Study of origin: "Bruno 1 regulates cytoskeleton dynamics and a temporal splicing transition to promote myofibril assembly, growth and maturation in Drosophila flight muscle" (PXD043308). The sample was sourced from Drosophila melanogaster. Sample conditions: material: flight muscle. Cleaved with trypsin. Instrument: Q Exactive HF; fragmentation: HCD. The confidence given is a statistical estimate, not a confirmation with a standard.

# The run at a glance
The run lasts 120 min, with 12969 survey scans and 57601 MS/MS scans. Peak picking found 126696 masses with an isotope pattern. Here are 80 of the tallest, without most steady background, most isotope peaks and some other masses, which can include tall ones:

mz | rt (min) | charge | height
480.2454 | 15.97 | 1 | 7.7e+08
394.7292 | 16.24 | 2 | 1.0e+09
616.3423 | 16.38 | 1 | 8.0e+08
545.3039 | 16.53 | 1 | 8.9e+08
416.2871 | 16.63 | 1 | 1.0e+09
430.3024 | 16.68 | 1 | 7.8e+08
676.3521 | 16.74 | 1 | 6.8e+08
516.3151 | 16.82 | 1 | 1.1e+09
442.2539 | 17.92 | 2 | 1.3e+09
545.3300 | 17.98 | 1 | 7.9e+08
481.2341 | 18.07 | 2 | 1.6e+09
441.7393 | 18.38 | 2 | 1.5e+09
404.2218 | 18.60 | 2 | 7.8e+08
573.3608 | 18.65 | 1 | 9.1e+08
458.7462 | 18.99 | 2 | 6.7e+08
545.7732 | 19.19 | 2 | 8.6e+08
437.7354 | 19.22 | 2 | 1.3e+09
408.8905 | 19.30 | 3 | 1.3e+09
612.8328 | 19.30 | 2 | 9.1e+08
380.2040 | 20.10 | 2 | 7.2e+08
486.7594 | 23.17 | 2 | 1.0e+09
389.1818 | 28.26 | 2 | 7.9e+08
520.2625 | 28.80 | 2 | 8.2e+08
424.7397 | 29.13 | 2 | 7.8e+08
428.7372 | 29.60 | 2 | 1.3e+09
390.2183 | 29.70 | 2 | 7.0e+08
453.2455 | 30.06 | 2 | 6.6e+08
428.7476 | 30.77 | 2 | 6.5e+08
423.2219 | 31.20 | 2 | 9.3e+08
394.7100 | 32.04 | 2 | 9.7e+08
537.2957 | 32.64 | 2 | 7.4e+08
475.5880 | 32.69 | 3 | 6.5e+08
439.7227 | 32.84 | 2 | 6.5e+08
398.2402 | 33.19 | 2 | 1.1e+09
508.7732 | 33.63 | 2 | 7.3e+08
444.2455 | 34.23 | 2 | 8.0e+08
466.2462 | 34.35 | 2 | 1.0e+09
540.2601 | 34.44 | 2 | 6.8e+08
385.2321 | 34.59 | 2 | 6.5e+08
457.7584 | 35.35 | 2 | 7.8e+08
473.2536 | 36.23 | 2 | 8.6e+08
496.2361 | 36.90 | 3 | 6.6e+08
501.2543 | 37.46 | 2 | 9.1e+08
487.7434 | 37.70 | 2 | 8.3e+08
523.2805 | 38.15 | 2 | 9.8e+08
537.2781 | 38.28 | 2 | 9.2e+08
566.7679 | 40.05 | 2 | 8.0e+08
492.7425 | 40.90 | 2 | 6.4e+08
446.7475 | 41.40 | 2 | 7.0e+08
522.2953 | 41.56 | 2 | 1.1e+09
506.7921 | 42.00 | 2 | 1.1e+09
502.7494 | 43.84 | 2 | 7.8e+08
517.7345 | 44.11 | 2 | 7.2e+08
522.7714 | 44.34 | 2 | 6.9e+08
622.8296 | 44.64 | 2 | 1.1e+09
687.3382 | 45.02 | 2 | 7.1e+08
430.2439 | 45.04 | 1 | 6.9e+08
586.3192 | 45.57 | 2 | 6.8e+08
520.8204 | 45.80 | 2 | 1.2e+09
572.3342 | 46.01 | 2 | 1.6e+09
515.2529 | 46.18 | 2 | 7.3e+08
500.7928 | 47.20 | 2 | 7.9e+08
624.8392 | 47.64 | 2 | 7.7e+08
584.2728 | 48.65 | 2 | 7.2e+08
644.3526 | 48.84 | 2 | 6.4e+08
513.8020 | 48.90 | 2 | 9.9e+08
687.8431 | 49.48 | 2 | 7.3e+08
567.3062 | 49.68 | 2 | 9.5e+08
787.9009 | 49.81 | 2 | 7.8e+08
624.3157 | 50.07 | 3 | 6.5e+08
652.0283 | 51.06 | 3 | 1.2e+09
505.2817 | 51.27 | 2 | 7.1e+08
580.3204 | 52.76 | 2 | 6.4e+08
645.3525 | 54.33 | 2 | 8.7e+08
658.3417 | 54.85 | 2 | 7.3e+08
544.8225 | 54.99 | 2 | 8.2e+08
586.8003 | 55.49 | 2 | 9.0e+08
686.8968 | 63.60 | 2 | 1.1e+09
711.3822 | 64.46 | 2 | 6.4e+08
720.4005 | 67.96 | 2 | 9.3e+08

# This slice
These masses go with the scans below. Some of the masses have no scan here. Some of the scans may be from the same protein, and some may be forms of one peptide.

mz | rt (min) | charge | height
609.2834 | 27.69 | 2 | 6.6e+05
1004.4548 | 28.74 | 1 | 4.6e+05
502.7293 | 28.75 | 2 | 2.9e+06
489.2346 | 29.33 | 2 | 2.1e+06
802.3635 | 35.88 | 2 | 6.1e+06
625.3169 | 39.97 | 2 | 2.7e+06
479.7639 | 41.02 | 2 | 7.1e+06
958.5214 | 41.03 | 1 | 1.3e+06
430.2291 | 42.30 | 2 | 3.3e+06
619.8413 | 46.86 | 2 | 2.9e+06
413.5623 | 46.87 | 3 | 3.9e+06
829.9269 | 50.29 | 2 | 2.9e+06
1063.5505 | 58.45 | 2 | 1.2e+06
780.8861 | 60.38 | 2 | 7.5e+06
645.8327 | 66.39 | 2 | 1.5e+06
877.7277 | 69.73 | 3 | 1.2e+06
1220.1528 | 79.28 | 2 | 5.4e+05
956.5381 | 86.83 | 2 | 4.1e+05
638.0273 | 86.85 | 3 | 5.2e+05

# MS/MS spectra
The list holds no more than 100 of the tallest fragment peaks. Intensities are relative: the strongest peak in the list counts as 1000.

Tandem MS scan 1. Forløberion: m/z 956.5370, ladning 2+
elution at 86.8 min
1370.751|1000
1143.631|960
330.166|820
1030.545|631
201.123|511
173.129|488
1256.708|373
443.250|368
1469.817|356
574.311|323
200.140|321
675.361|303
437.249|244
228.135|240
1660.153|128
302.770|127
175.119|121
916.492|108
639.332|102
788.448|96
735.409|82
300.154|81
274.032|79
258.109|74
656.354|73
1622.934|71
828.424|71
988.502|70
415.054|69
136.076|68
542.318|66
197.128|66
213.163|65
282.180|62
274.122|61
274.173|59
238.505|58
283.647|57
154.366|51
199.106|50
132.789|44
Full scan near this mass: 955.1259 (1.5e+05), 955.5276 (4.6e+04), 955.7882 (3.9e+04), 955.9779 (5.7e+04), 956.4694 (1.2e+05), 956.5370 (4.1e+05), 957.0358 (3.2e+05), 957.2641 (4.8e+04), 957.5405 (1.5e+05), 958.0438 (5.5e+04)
Shortlist: {"SLELVNIINQLTHYVR": 0.99}
Protein: Uncharacterized protein, isoform H (CG17926, M9NFP8)
Matched peaks:
| m/z | ion |
|---|---|
| 136.076 | imm Y |
| 173.129 | a2 |
| 175.119 | y1 |
| 200.140 | int NI-CO |
| 201.123 | b2 |
| 228.135 | int NI |
| 330.166 | b3 |
| 437.249 | y3 |
| 443.250 | b4 |
| 542.318 | b5 |
| 574.311 | y4 |
| 639.332 | b6-NH3 |
| 656.354 | b6 |
| 675.361 | y5 |
| 735.409 | y12^2+ |
| 788.448 | y6 |
| 916.492 | y7 |
| 1030.545 | y8 |
| 1143.631 | y9 |
| 1256.708 | y10 |
| 1370.751 | y11 |
| 1469.817 | y12 |

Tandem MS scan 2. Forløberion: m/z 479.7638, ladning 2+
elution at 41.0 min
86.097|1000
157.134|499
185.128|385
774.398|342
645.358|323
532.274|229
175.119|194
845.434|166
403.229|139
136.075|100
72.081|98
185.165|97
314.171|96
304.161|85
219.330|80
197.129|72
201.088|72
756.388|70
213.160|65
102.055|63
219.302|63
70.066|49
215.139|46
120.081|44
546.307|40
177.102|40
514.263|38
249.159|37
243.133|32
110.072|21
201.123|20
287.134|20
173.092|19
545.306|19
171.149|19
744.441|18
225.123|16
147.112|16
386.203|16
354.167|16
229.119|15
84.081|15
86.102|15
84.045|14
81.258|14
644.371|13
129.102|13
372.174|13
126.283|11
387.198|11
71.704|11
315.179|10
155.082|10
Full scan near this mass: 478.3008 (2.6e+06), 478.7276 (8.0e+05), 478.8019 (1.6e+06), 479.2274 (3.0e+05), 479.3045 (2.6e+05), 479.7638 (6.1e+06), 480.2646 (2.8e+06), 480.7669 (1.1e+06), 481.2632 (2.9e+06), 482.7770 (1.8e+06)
Shortlist: {"LAELEVER": 0.99}
Protein: Uncharacterized protein, isoform H (CG17926, M9NFP8)
Matched peaks:
| m/z | ion |
|---|---|
| 72.081 | imm V |
| 84.045 | imm E-H2O |
| 86.097 | imm L/I |
| 102.055 | imm E |
| 157.134 | a2 |
| 173.092 | int AE-CO |
| 175.119 | y1 |
| 185.128 | b2 |
| 201.088 | int AE |
| 201.123 | int EV-CO |
| 215.139 | int EL-CO |
| 225.123 | int EL-H2O |
| 229.119 | int EV |
| 243.133 | int EL |
| 287.134 | y2-NH3 |
| 304.161 | y2 |
| 314.171 | b3 |
| 354.167 | int ELE-H2O |
| 372.174 | int ELE |
| 386.203 | y3-NH3 |
| 403.229 | y3 |
| 514.263 | y4-H2O |
| 532.274 | y4 |
| 645.358 | y5 |
| 756.388 | y6-H2O |
| 774.398 | y6 |
| 845.434 | y7 |

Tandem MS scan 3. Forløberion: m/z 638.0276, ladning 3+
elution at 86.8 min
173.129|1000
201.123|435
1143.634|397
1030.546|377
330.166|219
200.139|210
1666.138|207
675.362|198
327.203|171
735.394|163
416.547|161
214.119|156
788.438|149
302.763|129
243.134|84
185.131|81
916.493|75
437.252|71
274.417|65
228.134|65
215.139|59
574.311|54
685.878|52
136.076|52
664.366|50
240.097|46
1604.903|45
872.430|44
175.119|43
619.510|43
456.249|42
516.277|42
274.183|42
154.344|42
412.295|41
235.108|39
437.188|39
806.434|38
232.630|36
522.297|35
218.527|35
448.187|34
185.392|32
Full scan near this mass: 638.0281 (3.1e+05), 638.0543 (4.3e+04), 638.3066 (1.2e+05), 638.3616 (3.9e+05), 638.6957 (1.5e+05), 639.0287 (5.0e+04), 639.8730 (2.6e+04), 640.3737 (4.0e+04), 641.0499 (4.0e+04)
The same neutral mass as scan 1, in a different charge state and at about the same time. Shared peaks include scan 1's y1, y3, y4, y5, y6, y7, y8 and y9.
Shortlist: {"SLELVNIINQLTHYVR": 0.99}
Protein: Uncharacterized protein, isoform H (CG17926, M9NFP8)
Matched peaks:
| m/z | ion |
|---|---|
| 136.076 | imm Y |
| 173.129 | a2 |
| 175.119 | y1 |
| 200.139 | int NI-CO |
| 201.123 | b2 |
| 214.119 | int VN |
| 215.139 | int LT |
| 228.134 | int NI |
| 243.134 | int LE |
| 274.183 | y2 |
| 327.203 | int LVN |
| 330.166 | b3 |
| 437.252 | y3 |
| 456.249 | int ELVN |
| 574.311 | y4 |
| 675.362 | y5 |
| 685.878 | y11^2+ |
| 788.438 | y6 |
| 916.493 | y7 |
| 1030.546 | y8 |
| 1143.634 | y9 |

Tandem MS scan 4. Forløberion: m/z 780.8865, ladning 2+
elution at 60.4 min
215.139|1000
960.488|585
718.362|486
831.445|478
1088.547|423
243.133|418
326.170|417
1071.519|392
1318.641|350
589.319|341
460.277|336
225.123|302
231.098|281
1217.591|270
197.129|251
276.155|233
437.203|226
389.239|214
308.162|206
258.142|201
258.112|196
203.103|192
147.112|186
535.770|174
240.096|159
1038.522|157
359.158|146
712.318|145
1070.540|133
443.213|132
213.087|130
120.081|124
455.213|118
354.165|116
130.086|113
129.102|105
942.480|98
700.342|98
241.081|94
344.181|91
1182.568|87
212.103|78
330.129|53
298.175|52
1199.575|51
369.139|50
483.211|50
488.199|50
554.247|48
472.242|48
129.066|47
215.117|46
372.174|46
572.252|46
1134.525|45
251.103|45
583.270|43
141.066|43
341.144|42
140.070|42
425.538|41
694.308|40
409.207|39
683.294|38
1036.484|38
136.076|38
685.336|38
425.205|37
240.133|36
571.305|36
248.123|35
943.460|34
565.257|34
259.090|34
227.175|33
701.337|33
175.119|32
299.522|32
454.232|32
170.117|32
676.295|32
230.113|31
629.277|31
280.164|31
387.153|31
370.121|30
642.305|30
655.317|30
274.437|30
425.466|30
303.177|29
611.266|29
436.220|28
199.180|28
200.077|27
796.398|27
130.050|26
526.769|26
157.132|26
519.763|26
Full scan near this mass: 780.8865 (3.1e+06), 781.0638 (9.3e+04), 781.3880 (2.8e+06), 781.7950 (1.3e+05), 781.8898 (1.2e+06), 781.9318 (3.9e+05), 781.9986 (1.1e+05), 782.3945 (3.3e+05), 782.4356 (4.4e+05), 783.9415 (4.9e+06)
Shortlist: {"ELTEQELEEALEK": 0.99}
Protein: Uncharacterized protein, isoform H (CG17926, M9NFP8)
Matched peaks:
| m/z | ion |
|---|---|
| 129.102 | y1-H2O |
| 130.086 | y1-NH3 |
| 147.112 | y1 |
| 203.103 | int TE-CO |
| 213.087 | int TE-H2O |
| 215.139 | a2 |
| 225.123 | b2-H2O |
| 231.098 | int TE |
| 241.081 | int EE-H2O |
| 243.133 | b2 |
| 258.142 | y2-H2O |
| 259.090 | int EE |
| 276.155 | y2 |
| 326.170 | b3-H2O |
| 330.129 | int EEA |
| 341.144 | int TEQ-H2O |
| 344.181 | b3 |
| 354.165 | int ELE-H2O |
| 359.158 | int TEQ |
| 369.139 | int EQE-H2O |
| 372.174 | int ELE |
| 387.153 | int EQE |
| 389.239 | y3 |
| 443.213 | int LEEA |
| 455.213 | b4-H2O |
| 460.277 | y4 |
| 472.242 | int LTEQ |
| 488.199 | int TEQE |
| 535.770 | y9-H2O^2+ |
| 571.305 | y5-H2O |
| 583.270 | b5-H2O |
| 589.319 | y5 |
| 701.337 | y6-NH3 |
| 712.318 | b6-H2O |
| 718.362 | y6 |
| 831.445 | y7 |
| 942.480 | y8-H2O |
| 943.460 | y8-NH3 |
| 960.488 | y8 |
| 1070.540 | y9-H2O |
| 1071.519 | y9-NH3 |
| 1088.547 | y9 |
| 1199.575 | y10-H2O |
| 1217.591 | y10 |
| 1318.641 | y11 |

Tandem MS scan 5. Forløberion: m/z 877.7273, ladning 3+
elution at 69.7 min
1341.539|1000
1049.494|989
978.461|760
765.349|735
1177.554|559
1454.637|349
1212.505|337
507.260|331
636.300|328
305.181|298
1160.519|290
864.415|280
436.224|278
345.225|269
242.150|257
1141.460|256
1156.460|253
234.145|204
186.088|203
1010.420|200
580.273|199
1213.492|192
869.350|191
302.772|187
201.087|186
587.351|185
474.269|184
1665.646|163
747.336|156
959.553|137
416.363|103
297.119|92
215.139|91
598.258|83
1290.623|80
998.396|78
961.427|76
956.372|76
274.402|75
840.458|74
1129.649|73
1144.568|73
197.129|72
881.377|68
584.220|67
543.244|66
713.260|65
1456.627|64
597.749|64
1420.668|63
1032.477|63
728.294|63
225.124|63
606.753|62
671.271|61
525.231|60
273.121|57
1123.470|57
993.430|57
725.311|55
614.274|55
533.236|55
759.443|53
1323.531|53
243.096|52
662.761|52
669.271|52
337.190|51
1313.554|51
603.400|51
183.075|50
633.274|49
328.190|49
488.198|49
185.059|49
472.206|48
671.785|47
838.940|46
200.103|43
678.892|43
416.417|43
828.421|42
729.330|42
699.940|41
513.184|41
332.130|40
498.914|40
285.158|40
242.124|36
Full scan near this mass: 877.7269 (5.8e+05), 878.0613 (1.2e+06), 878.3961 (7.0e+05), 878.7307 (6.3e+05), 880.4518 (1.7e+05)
Shortlist: {"GQSAEGVHDEMAEIQANVEEAMASK": 0.99}
Protein: GH17672p (Dmel\CG1213, Q7JVN6)
Matched peaks:
| m/z | ion |
|---|---|
| 183.075 | int AE-H2O |
| 186.088 | b2 |
| 200.103 | int QA |
| 201.087 | int AE |
| 234.145 | y2 |
| 242.150 | int IQ |
| 273.121 | b3 |
| 285.158 | int ANV |
| 305.181 | y3 |
| 332.130 | int EMA |
| 436.224 | y4 |
| 472.206 | int NVEE |
| 507.260 | y5 |
| 580.273 | y11-H2O^2+ |
| 597.749 | b12-H2O^2+ |
| 606.753 | b12^2+ |
| 636.300 | y6 |
| 662.761 | b13-NH3^2+ |
| 671.271 | b13^2+ |
| 747.336 | y7-H2O |
| 765.349 | y7 |
| 864.415 | y8 |
| 881.377 | b9 |
| 961.427 | y9-NH3 |
| 978.461 | y9 |
| 993.430 | y18-NH3^2+ |
| 1010.420 | b10 |
| 1032.477 | y10-NH3 |
| 1049.494 | y10 |
| 1141.460 | b11 |
| 1160.519 | y11-NH3 |
| 1177.554 | y11 |
| 1212.505 | b12 |
| 1313.554 | a13 |
| 1323.531 | b13-H2O |
| 1341.539 | b13 |
| 1454.637 | b14 |

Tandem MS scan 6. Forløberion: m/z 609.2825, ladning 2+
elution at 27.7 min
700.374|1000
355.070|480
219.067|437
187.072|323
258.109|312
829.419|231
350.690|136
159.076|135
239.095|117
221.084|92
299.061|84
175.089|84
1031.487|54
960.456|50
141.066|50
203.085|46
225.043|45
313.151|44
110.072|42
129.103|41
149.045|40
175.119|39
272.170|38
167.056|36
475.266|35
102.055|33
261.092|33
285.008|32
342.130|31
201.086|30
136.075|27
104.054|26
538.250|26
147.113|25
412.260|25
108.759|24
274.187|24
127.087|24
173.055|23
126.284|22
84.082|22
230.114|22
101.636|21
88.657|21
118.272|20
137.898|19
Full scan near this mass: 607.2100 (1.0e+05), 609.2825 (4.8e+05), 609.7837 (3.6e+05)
Shortlist: {"GEAMEPQQATR": 0.99}
Protein: Uncharacterized protein, isoform H (CG17926, M9NFP8)
Matched peaks:
| m/z | ion |
|---|---|
| 102.055 | imm E |
| 104.054 | imm M |
| 159.076 | a2 |
| 175.089 | int AM-CO |
| 175.119 | y1 |
| 187.072 | b2 |
| 201.086 | int EA |
| 203.085 | int AM |
| 230.114 | a3 |
| 258.109 | b3 |
| 261.092 | int ME |
| 350.690 | y6^2+ |
| 475.266 | y4 |
| 700.374 | y6 |
| 829.419 | y7 |
| 960.456 | y8 |
| 1031.487 | y9 |

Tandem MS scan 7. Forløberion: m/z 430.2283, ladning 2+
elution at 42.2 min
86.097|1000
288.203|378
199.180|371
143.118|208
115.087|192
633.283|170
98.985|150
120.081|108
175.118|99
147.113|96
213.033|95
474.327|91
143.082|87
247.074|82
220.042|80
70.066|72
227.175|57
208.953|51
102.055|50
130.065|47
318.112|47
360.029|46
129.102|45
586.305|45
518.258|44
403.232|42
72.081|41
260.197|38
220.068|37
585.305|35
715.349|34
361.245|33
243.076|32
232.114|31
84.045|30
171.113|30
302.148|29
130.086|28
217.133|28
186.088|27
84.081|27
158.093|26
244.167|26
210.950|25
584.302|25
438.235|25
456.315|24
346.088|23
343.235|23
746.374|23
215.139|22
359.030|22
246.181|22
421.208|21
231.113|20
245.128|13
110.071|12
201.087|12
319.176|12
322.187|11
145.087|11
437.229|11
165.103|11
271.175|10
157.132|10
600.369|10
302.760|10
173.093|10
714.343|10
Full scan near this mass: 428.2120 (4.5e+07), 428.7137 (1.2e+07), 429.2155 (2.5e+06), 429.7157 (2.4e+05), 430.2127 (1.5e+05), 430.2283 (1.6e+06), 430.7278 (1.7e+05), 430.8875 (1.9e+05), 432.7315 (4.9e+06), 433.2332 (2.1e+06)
Shortlist: {"LLDDDLR": 0.50, "LIDDDLR": 0.50}
Protein: Uncharacterized protein, isoform H (CG17926, M9NFP8)
Matched peaks for the first candidate:
| m/z | ion |
|---|---|
| 86.097 | imm L/I |
| 158.093 | y1-NH3 |
| 175.118 | y1 |
| 199.180 | a2 |
| 227.175 | b2 |
| 271.175 | y2-NH3 |
| 288.203 | y2 |
| 346.088 | int DDD |
| 403.232 | y3 |
| 518.258 | y4 |
| 633.283 | y5 |
| 746.374 | y6 |

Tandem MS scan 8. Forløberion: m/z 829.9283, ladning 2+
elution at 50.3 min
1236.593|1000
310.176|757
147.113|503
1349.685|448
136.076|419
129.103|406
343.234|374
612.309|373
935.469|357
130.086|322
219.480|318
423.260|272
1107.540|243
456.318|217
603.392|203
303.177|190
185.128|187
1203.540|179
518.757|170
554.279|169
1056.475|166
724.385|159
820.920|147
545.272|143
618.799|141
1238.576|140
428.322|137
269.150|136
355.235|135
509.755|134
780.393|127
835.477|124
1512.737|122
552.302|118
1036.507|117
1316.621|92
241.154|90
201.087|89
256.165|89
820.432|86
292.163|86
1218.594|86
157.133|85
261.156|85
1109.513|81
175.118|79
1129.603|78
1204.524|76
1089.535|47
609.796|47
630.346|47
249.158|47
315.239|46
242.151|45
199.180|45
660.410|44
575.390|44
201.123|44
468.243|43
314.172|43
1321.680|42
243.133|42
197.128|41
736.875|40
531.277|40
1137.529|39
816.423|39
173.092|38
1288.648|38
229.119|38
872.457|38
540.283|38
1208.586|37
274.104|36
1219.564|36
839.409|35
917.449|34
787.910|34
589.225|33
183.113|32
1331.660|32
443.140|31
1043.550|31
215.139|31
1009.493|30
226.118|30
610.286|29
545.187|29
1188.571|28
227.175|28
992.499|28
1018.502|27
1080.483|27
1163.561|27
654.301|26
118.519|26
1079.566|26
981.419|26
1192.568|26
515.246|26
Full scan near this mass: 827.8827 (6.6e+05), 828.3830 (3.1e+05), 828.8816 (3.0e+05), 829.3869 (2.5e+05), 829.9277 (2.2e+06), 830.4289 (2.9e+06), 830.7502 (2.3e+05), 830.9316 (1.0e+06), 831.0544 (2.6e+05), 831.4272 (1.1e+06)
Shortlist: unidentified

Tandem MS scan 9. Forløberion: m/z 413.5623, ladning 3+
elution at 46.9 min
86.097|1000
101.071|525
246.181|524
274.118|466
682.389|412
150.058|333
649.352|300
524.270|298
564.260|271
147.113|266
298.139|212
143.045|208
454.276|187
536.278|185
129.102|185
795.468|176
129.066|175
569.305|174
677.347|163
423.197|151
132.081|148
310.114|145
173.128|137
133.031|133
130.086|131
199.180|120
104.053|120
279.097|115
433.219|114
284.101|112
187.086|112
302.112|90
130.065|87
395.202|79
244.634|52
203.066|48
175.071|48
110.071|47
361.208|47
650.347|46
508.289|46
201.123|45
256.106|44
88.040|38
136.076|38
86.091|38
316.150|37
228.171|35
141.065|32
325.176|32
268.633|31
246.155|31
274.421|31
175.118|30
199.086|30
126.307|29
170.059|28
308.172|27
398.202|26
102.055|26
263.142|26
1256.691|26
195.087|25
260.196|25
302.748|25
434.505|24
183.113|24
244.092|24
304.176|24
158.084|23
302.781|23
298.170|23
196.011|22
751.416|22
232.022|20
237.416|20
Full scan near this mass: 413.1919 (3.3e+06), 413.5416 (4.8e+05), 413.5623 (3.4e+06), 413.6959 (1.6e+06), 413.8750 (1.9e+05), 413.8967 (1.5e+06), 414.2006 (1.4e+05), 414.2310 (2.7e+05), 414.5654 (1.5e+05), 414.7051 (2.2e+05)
Shortlist: {"GADSLILDGHIK": 0.99}
Protein: Uncharacterized protein, isoform H (CG17926, M9NFP8)
Matched peaks:
| m/z | ion |
|---|---|
| 86.097 | imm L/I |
| 88.040 | imm D |
| 101.071 | a2 |
| 110.071 | imm H |
| 129.066 | b2 |
| 129.102 | y1-H2O |
| 130.086 | y1-NH3 |
| 147.113 | y1 |
| 244.092 | b3 |
| 260.196 | y2 |
| 298.139 | int DSL-H2O |
| 308.172 | int GHI |
| 310.114 | int DGH |
| 316.150 | int DSL |
| 423.197 | int LDGH |
| 454.276 | y4 |
| 569.305 | y5 |
| 682.389 | y6 |
| 795.468 | y7 |

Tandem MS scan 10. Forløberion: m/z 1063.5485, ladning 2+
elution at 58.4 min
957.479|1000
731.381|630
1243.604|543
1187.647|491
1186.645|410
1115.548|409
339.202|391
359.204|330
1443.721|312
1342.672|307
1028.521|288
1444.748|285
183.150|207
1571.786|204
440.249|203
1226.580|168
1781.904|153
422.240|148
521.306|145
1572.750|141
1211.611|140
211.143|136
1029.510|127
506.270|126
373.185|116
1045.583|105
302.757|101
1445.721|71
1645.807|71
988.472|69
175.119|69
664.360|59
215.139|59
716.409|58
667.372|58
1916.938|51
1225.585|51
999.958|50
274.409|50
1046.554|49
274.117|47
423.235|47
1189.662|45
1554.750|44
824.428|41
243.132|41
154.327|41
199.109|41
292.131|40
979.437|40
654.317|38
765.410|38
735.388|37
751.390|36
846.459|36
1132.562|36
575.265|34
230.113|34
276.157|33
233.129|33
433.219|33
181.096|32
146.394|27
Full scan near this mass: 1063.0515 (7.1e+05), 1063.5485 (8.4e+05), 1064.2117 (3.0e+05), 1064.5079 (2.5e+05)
Shortlist: {"ELTPIQTVQSAPEPQFPSR selected as M+1": 0.99}
Protein: Uncharacterized protein, isoform H (CG17926, M9NFP8)
Matched peaks:
| m/z | ion |
|---|---|
| 175.119 | y1 |
| 181.096 | int TP-H2O |
| 183.150 | int PI-CO |
| 199.109 | int TP |
| 211.143 | int PI |
| 215.139 | a2 |
| 230.113 | int QT |
| 243.132 | b2 |
| 339.202 | int PIQ |
| 359.204 | y3 |
| 373.185 | int PQF |
| 440.249 | int TPIQ |
| 506.270 | y4 |
| 664.360 | b6-H2O |
| 667.372 | int PIQTVQ |
| 731.381 | y6 |
| 765.410 | b7-H2O |
| 957.479 | y8 |
| 1028.521 | y9 |
| 1115.548 | y10 |
| 1225.585 | y11-H2O |
| 1226.580 | y11-NH3 |
| 1243.604 | y11 |
| 1342.672 | y12 |
| 1443.721 | y13 |
| 1554.750 | y14-NH3 |
| 1571.786 | y14 |
| 1781.904 | y16 |

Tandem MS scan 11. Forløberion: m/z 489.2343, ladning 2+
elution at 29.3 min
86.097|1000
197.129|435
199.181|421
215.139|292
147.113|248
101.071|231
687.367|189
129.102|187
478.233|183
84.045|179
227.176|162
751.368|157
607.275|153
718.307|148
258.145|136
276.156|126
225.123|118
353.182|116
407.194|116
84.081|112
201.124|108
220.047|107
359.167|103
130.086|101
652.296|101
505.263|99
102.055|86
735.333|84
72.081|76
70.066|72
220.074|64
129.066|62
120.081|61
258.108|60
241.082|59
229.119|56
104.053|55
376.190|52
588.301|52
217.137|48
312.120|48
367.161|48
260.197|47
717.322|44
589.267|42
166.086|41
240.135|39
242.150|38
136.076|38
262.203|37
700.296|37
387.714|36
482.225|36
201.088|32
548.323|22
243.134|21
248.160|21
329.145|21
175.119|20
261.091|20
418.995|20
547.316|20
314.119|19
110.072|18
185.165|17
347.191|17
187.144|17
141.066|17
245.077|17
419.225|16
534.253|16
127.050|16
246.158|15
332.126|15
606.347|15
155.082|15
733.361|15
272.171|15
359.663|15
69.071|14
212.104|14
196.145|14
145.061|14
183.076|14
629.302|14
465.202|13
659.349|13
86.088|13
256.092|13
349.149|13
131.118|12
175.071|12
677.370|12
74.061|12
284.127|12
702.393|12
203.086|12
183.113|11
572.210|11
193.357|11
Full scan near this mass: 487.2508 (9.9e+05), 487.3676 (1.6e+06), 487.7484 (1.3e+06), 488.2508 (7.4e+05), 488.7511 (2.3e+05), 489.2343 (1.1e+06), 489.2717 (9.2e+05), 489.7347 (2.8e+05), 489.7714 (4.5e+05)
Shortlist: {"ELQEAMEK": 0.99}
Protein: Uncharacterized protein, isoform H (CG17926, M9NFP8)
Matched peaks:
| m/z | ion |
|---|---|
| 84.045 | imm E-H2O |
| 84.081 | imm K-NH3 |
| 86.097 | imm L/I |
| 101.071 | imm Q |
| 102.055 | a1 |
| 104.053 | imm M |
| 129.102 | y1-H2O |
| 130.086 | y1-NH3 |
| 147.113 | y1 |
| 183.076 | int EA-H2O |
| 201.088 | int EA |
| 203.086 | int AM |
| 215.139 | a2 |
| 225.123 | b2-H2O |
| 242.150 | int LQ |
| 243.134 | b2 |
| 258.108 | int QE |
| 258.145 | y2-H2O |
| 261.091 | int ME |
| 276.156 | y2 |
| 314.119 | int EAM-H2O |
| 329.145 | int QEA |
| 332.126 | int EAM |
| 353.182 | b3-H2O |
| 359.167 | y6-H2O^2+ |
| 407.194 | y3 |
| 478.233 | y4 |
| 482.225 | b4-H2O |
| 589.267 | y5-H2O |
| 607.275 | y5 |
| 717.322 | y6-H2O |
| 718.307 | y6-NH3 |
| 735.333 | y6 |

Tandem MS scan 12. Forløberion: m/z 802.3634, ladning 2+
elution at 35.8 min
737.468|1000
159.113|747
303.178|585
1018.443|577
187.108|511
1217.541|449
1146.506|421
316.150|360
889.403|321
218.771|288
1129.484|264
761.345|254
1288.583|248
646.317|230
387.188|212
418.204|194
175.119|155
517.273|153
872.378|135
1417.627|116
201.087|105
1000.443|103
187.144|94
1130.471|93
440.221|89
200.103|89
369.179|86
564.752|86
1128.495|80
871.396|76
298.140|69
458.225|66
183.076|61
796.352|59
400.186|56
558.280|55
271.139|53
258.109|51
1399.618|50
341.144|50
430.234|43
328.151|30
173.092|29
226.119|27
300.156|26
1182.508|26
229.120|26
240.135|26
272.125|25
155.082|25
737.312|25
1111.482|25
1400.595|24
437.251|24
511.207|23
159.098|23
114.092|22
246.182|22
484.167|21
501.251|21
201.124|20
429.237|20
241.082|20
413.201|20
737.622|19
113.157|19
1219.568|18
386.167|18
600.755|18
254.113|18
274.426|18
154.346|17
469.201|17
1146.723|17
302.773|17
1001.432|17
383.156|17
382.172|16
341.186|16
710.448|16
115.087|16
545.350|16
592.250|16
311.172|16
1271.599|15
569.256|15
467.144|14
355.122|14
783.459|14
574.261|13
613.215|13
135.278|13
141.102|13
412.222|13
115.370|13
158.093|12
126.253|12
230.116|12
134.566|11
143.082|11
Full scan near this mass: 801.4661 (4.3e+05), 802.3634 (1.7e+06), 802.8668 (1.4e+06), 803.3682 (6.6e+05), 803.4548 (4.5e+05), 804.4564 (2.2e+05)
Shortlist: {"SVEAAQEQDEVDGAR": 0.99}
Protein: Uncharacterized protein, isoform H (CG17926, M9NFP8)
Matched peaks:
| m/z | ion |
|---|---|
| 115.087 | int AA-CO |
| 143.082 | int AA |
| 158.093 | y1-NH3 |
| 159.113 | a2 |
| 173.092 | int EA-CO |
| 175.119 | y1 |
| 183.076 | int EA-H2O |
| 187.108 | b2 |
| 200.103 | int AQ |
| 201.087 | int EA |
| 201.124 | int VE-CO |
| 229.120 | int VE |
| 230.116 | int QE-CO |
| 254.113 | int EAA-H2O |
| 258.109 | int QE |
| 271.139 | int AAQ |
| 272.125 | int EAA |
| 298.140 | b3-H2O |
| 300.156 | int VEA |
| 303.178 | y3 |
| 316.150 | b3 |
| 369.179 | b4-H2O |
| 386.167 | int QEQ |
| 387.188 | b4 |
| 400.186 | int EAAQ |
| 418.204 | y4 |
| 458.225 | b5 |
| 517.273 | y5 |
| 564.752 | y10-H2O^2+ |
| 569.256 | b6-NH3 |
| 600.755 | y11-NH3^2+ |
| 646.317 | y6 |
| 761.345 | y7 |
| 871.396 | y8-H2O |
| 872.378 | y8-NH3 |
| 889.403 | y8 |
| 1000.443 | y9-H2O |
| 1018.443 | y9 |
| 1128.495 | y10-H2O |
| 1129.484 | y10-NH3 |
| 1146.506 | y10 |
| 1217.541 | y11 |
| 1288.583 | y12 |
| 1399.618 | y13-H2O |
| 1400.595 | y13-NH3 |
| 1417.627 | y13 |

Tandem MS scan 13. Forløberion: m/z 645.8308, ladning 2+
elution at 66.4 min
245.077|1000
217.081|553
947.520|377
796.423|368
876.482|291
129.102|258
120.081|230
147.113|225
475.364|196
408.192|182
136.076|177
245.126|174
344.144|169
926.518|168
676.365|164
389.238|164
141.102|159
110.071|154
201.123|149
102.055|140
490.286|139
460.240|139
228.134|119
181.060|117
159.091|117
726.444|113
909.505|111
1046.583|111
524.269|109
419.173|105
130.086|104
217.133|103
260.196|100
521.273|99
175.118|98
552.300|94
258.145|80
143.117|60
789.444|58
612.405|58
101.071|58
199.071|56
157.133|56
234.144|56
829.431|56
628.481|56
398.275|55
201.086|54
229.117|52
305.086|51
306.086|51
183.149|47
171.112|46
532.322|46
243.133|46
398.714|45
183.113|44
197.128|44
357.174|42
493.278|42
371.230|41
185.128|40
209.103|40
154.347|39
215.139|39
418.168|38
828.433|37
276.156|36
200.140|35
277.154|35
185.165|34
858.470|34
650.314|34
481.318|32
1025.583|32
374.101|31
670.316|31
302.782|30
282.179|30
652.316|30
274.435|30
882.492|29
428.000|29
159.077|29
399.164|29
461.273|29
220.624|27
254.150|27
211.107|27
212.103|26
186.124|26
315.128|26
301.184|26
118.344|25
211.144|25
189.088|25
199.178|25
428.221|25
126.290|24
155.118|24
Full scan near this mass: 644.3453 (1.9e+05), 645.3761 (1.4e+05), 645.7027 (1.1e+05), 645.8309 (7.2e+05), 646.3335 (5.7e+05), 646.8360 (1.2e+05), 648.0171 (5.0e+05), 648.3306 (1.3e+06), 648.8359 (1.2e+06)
Shortlist: {"DEVASLWTELK": 0.99}
Protein: Lethal (1) G0289, isoform D (l(1)G0289, A0ACD4DAV1)
Matched peaks:
| m/z | ion |
|---|---|
| 102.055 | imm E |
| 129.102 | y1-H2O |
| 130.086 | y1-NH3 |
| 147.113 | y1 |
| 159.091 | imm W |
| 217.081 | a2 |
| 245.077 | b2 |
| 258.145 | int VAS |
| 260.196 | y2 |
| 344.144 | b3 |
| 371.230 | y3-H2O |
| 389.238 | y3 |
| 490.286 | y4 |
| 676.365 | y5 |
| 789.444 | y6 |
| 858.470 | y7-H2O |
| 876.482 | y7 |
| 947.520 | y8 |
| 1046.583 | y9 |

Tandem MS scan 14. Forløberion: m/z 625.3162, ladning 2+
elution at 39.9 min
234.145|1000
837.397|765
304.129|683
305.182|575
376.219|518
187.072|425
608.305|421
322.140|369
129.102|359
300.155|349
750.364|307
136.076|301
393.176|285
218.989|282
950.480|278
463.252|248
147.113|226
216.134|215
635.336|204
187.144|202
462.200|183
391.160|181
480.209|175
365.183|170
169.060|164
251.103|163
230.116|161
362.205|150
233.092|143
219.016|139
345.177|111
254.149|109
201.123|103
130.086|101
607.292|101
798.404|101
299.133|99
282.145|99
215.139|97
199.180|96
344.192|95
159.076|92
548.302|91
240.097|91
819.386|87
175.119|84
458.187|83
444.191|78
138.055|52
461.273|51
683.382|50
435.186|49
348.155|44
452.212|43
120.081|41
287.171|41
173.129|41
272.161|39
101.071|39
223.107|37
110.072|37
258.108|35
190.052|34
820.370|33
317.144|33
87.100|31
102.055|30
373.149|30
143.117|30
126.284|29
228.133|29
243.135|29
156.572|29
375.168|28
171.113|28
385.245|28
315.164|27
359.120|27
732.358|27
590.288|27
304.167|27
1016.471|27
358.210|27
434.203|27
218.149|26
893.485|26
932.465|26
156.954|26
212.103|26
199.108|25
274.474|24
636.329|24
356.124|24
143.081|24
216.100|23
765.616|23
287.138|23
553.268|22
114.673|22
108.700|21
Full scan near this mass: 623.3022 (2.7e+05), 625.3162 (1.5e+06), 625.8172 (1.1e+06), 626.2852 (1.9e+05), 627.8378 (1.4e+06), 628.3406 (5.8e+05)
Shortlist: {"EGLLSDSSVQSK": 0.99}
Protein: Uncharacterized protein, isoform H (CG17926, M9NFP8)
Matched peaks:
| m/z | ion |
|---|---|
| 101.071 | imm Q |
| 102.055 | a1 |
| 129.102 | y1-H2O |
| 130.086 | y1-NH3 |
| 147.113 | y1 |
| 159.076 | a2 |
| 169.060 | b2-H2O |
| 187.072 | b2 |
| 216.134 | y2-H2O |
| 234.145 | y2 |
| 272.161 | a3 |
| 282.145 | b3-H2O |
| 300.155 | b3 |
| 344.192 | y3-H2O |
| 345.177 | y3-NH3 |
| 362.205 | y3 |
| 461.273 | y4 |
| 548.302 | y5 |
| 635.336 | y6 |
| 732.358 | y7-H2O |
| 750.364 | y7 |
| 819.386 | y8-H2O |
| 820.370 | y8-NH3 |
| 837.397 | y8 |
| 932.465 | y9-H2O |
| 950.480 | y9 |

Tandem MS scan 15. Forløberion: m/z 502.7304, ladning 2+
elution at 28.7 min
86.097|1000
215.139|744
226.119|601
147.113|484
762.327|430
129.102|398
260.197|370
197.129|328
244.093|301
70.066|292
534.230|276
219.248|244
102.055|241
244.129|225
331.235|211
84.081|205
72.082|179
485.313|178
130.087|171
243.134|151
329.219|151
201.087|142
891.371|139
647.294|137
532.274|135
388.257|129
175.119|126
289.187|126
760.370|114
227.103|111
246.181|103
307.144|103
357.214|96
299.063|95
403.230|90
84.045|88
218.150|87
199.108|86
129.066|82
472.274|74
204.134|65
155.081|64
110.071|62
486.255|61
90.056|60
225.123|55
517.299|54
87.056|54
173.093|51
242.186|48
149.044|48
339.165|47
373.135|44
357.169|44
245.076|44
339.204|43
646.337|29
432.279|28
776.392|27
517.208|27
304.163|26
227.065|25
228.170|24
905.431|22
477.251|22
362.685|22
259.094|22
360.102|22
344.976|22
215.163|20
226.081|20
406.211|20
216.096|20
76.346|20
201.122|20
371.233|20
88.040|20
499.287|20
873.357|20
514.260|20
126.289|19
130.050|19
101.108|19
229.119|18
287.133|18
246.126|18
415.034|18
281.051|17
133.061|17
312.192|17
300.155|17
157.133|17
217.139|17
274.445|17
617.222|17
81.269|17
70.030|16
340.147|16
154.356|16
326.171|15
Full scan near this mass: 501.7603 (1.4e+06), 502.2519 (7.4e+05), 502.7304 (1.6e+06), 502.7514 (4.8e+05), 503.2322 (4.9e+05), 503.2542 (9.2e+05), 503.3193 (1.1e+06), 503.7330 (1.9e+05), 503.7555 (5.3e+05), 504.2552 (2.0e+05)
Shortlist: {"LEDDEVER": 0.99}
Protein: Uncharacterized protein, isoform H (CG17926, M9NFP8)
Matched peaks:
| m/z | ion |
|---|---|
| 72.082 | imm V |
| 84.045 | imm E-H2O |
| 86.097 | imm L/I |
| 88.040 | imm D |
| 102.055 | imm E |
| 175.119 | y1 |
| 215.139 | a2 |
| 225.123 | b2-H2O |
| 243.134 | b2 |
| 287.133 | y2-NH3 |
| 304.163 | y2 |
| 340.147 | b3-H2O |
| 360.102 | int EDD |
| 403.230 | y3 |
| 514.260 | y4-H2O |
| 532.274 | y4 |
| 647.294 | y5 |
| 762.327 | y6 |
| 873.357 | y7-H2O |
| 891.371 | y7 |
Likely co-fragmented peptide: EINEEVAAK (2+, m/z 501.76): y1 147.113, y2 218.150, y3 289.187, y4 388.257, y5 517.299, y6 646.337

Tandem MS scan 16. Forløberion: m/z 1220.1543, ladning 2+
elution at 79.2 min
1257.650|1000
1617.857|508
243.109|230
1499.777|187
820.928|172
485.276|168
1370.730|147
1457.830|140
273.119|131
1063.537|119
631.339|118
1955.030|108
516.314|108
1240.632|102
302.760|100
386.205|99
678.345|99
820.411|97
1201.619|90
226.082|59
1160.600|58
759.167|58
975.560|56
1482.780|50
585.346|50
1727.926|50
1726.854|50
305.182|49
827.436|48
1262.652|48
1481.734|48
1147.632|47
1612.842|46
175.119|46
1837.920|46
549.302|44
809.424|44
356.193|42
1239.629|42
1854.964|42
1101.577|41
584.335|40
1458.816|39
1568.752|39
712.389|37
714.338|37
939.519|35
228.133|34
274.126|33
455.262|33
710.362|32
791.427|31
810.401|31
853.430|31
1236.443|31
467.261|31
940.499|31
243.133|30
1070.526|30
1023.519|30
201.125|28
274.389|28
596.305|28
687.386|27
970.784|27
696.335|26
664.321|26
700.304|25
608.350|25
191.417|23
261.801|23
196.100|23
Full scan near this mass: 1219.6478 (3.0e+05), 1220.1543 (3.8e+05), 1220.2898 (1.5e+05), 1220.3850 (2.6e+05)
Shortlist: {"SGQLVVQNIELPPGFIDDIVER selected as M+1": 0.95, "SGQLVVQN(deam)IELPPGFIDDIVER": 0.05}
Protein: Uncharacterized protein, isoform H (CG17926, M9NFP8)
Matched peaks for the first candidate:
| m/z | ion |
|---|---|
| 175.119 | y1 |
| 228.133 | int VQ |
| 243.109 | int QN |
| 243.133 | int IE |
| 273.119 | b3 |
| 356.193 | int QNI |
| 386.205 | b4 |
| 455.262 | int VQNI |
| 467.261 | b5-H2O |
| 485.276 | b5 |
| 516.314 | y4 |
| 584.335 | b6 |
| 631.339 | y5 |
| 712.389 | b7 |
| 809.424 | b8-NH3 |
| 939.519 | b9 |
| 1063.537 | y9 |
| 1147.632 | y20^2+ |
| 1160.600 | y10 |
| 1239.629 | y11-H2O |
| 1240.632 | y11-NH3 |
| 1257.650 | y11 |
| 1370.730 | y12 |
| 1481.734 | y13-H2O |
| 1499.777 | y13 |
| 1612.842 | y14 |
| 1837.920 | y16-NH3 |
| 1854.964 | y16 |

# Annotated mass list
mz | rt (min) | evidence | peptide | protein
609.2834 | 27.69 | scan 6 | GEAMEPQQATR | Uncharacterized protein, isoform H (M9NFP8)
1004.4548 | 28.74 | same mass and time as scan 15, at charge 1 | LEDDEVER | Uncharacterized protein, isoform H (M9NFP8)
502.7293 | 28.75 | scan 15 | LEDDEVER | Uncharacterized protein, isoform H (M9NFP8)
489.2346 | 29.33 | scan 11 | ELQEAMEK | Uncharacterized protein, isoform H (M9NFP8)
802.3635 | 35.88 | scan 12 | SVEAAQEQDEVDGAR | Uncharacterized protein, isoform H (M9NFP8)
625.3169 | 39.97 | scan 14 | EGLLSDSSVQSK | Uncharacterized protein, isoform H (M9NFP8)
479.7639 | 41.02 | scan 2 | LAELEVER | Uncharacterized protein, isoform H (M9NFP8)
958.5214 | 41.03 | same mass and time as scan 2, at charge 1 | LAELEVER | Uncharacterized protein, isoform H (M9NFP8)
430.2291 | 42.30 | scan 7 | LLDDDLR (I or L uncertain) | Uncharacterized protein, isoform H (M9NFP8)
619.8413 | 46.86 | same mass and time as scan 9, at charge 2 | GADSLILDGHIK | Uncharacterized protein, isoform H (M9NFP8)
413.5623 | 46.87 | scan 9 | GADSLILDGHIK | Uncharacterized protein, isoform H (M9NFP8)
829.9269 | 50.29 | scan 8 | not assigned | -
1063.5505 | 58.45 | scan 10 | ELTPIQTVQSAPEPQFPSR selected as M+1 | Uncharacterized protein, isoform H (M9NFP8)
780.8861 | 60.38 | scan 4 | ELTEQELEEALEK | Uncharacterized protein, isoform H (M9NFP8)
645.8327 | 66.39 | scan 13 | DEVASLWTELK | Lethal (1) G0289, isoform D (A0ACD4DAV1)
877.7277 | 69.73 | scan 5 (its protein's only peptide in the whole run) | GQSAEGVHDEMAEIQANVEEAMASK | GH17672p (Q7JVN6) (rests on one peptide)
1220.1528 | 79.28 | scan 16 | SGQLVVQNIELPPGFIDDIVER selected as M+1 | Uncharacterized protein, isoform H (M9NFP8)
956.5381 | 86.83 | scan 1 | SLELVNIINQLTHYVR | Uncharacterized protein, isoform H (M9NFP8)
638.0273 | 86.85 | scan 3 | SLELVNIINQLTHYVR | Uncharacterized protein, isoform H (M9NFP8)

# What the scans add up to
- Scans 1, 2, 3, 4, 6, 7, 9, 10, 11, 12, 14, 15 and 16: 12 peptides of Uncharacterized protein, isoform H (CG17926, M9NFP8). These scans cover residues 1587-1598, 1842-1856, 1939-1945, 1954-1965, 2007-2014, 2041-2061, 2216-2242, 2272-2293 and 2469-2495 of its 2540 residues.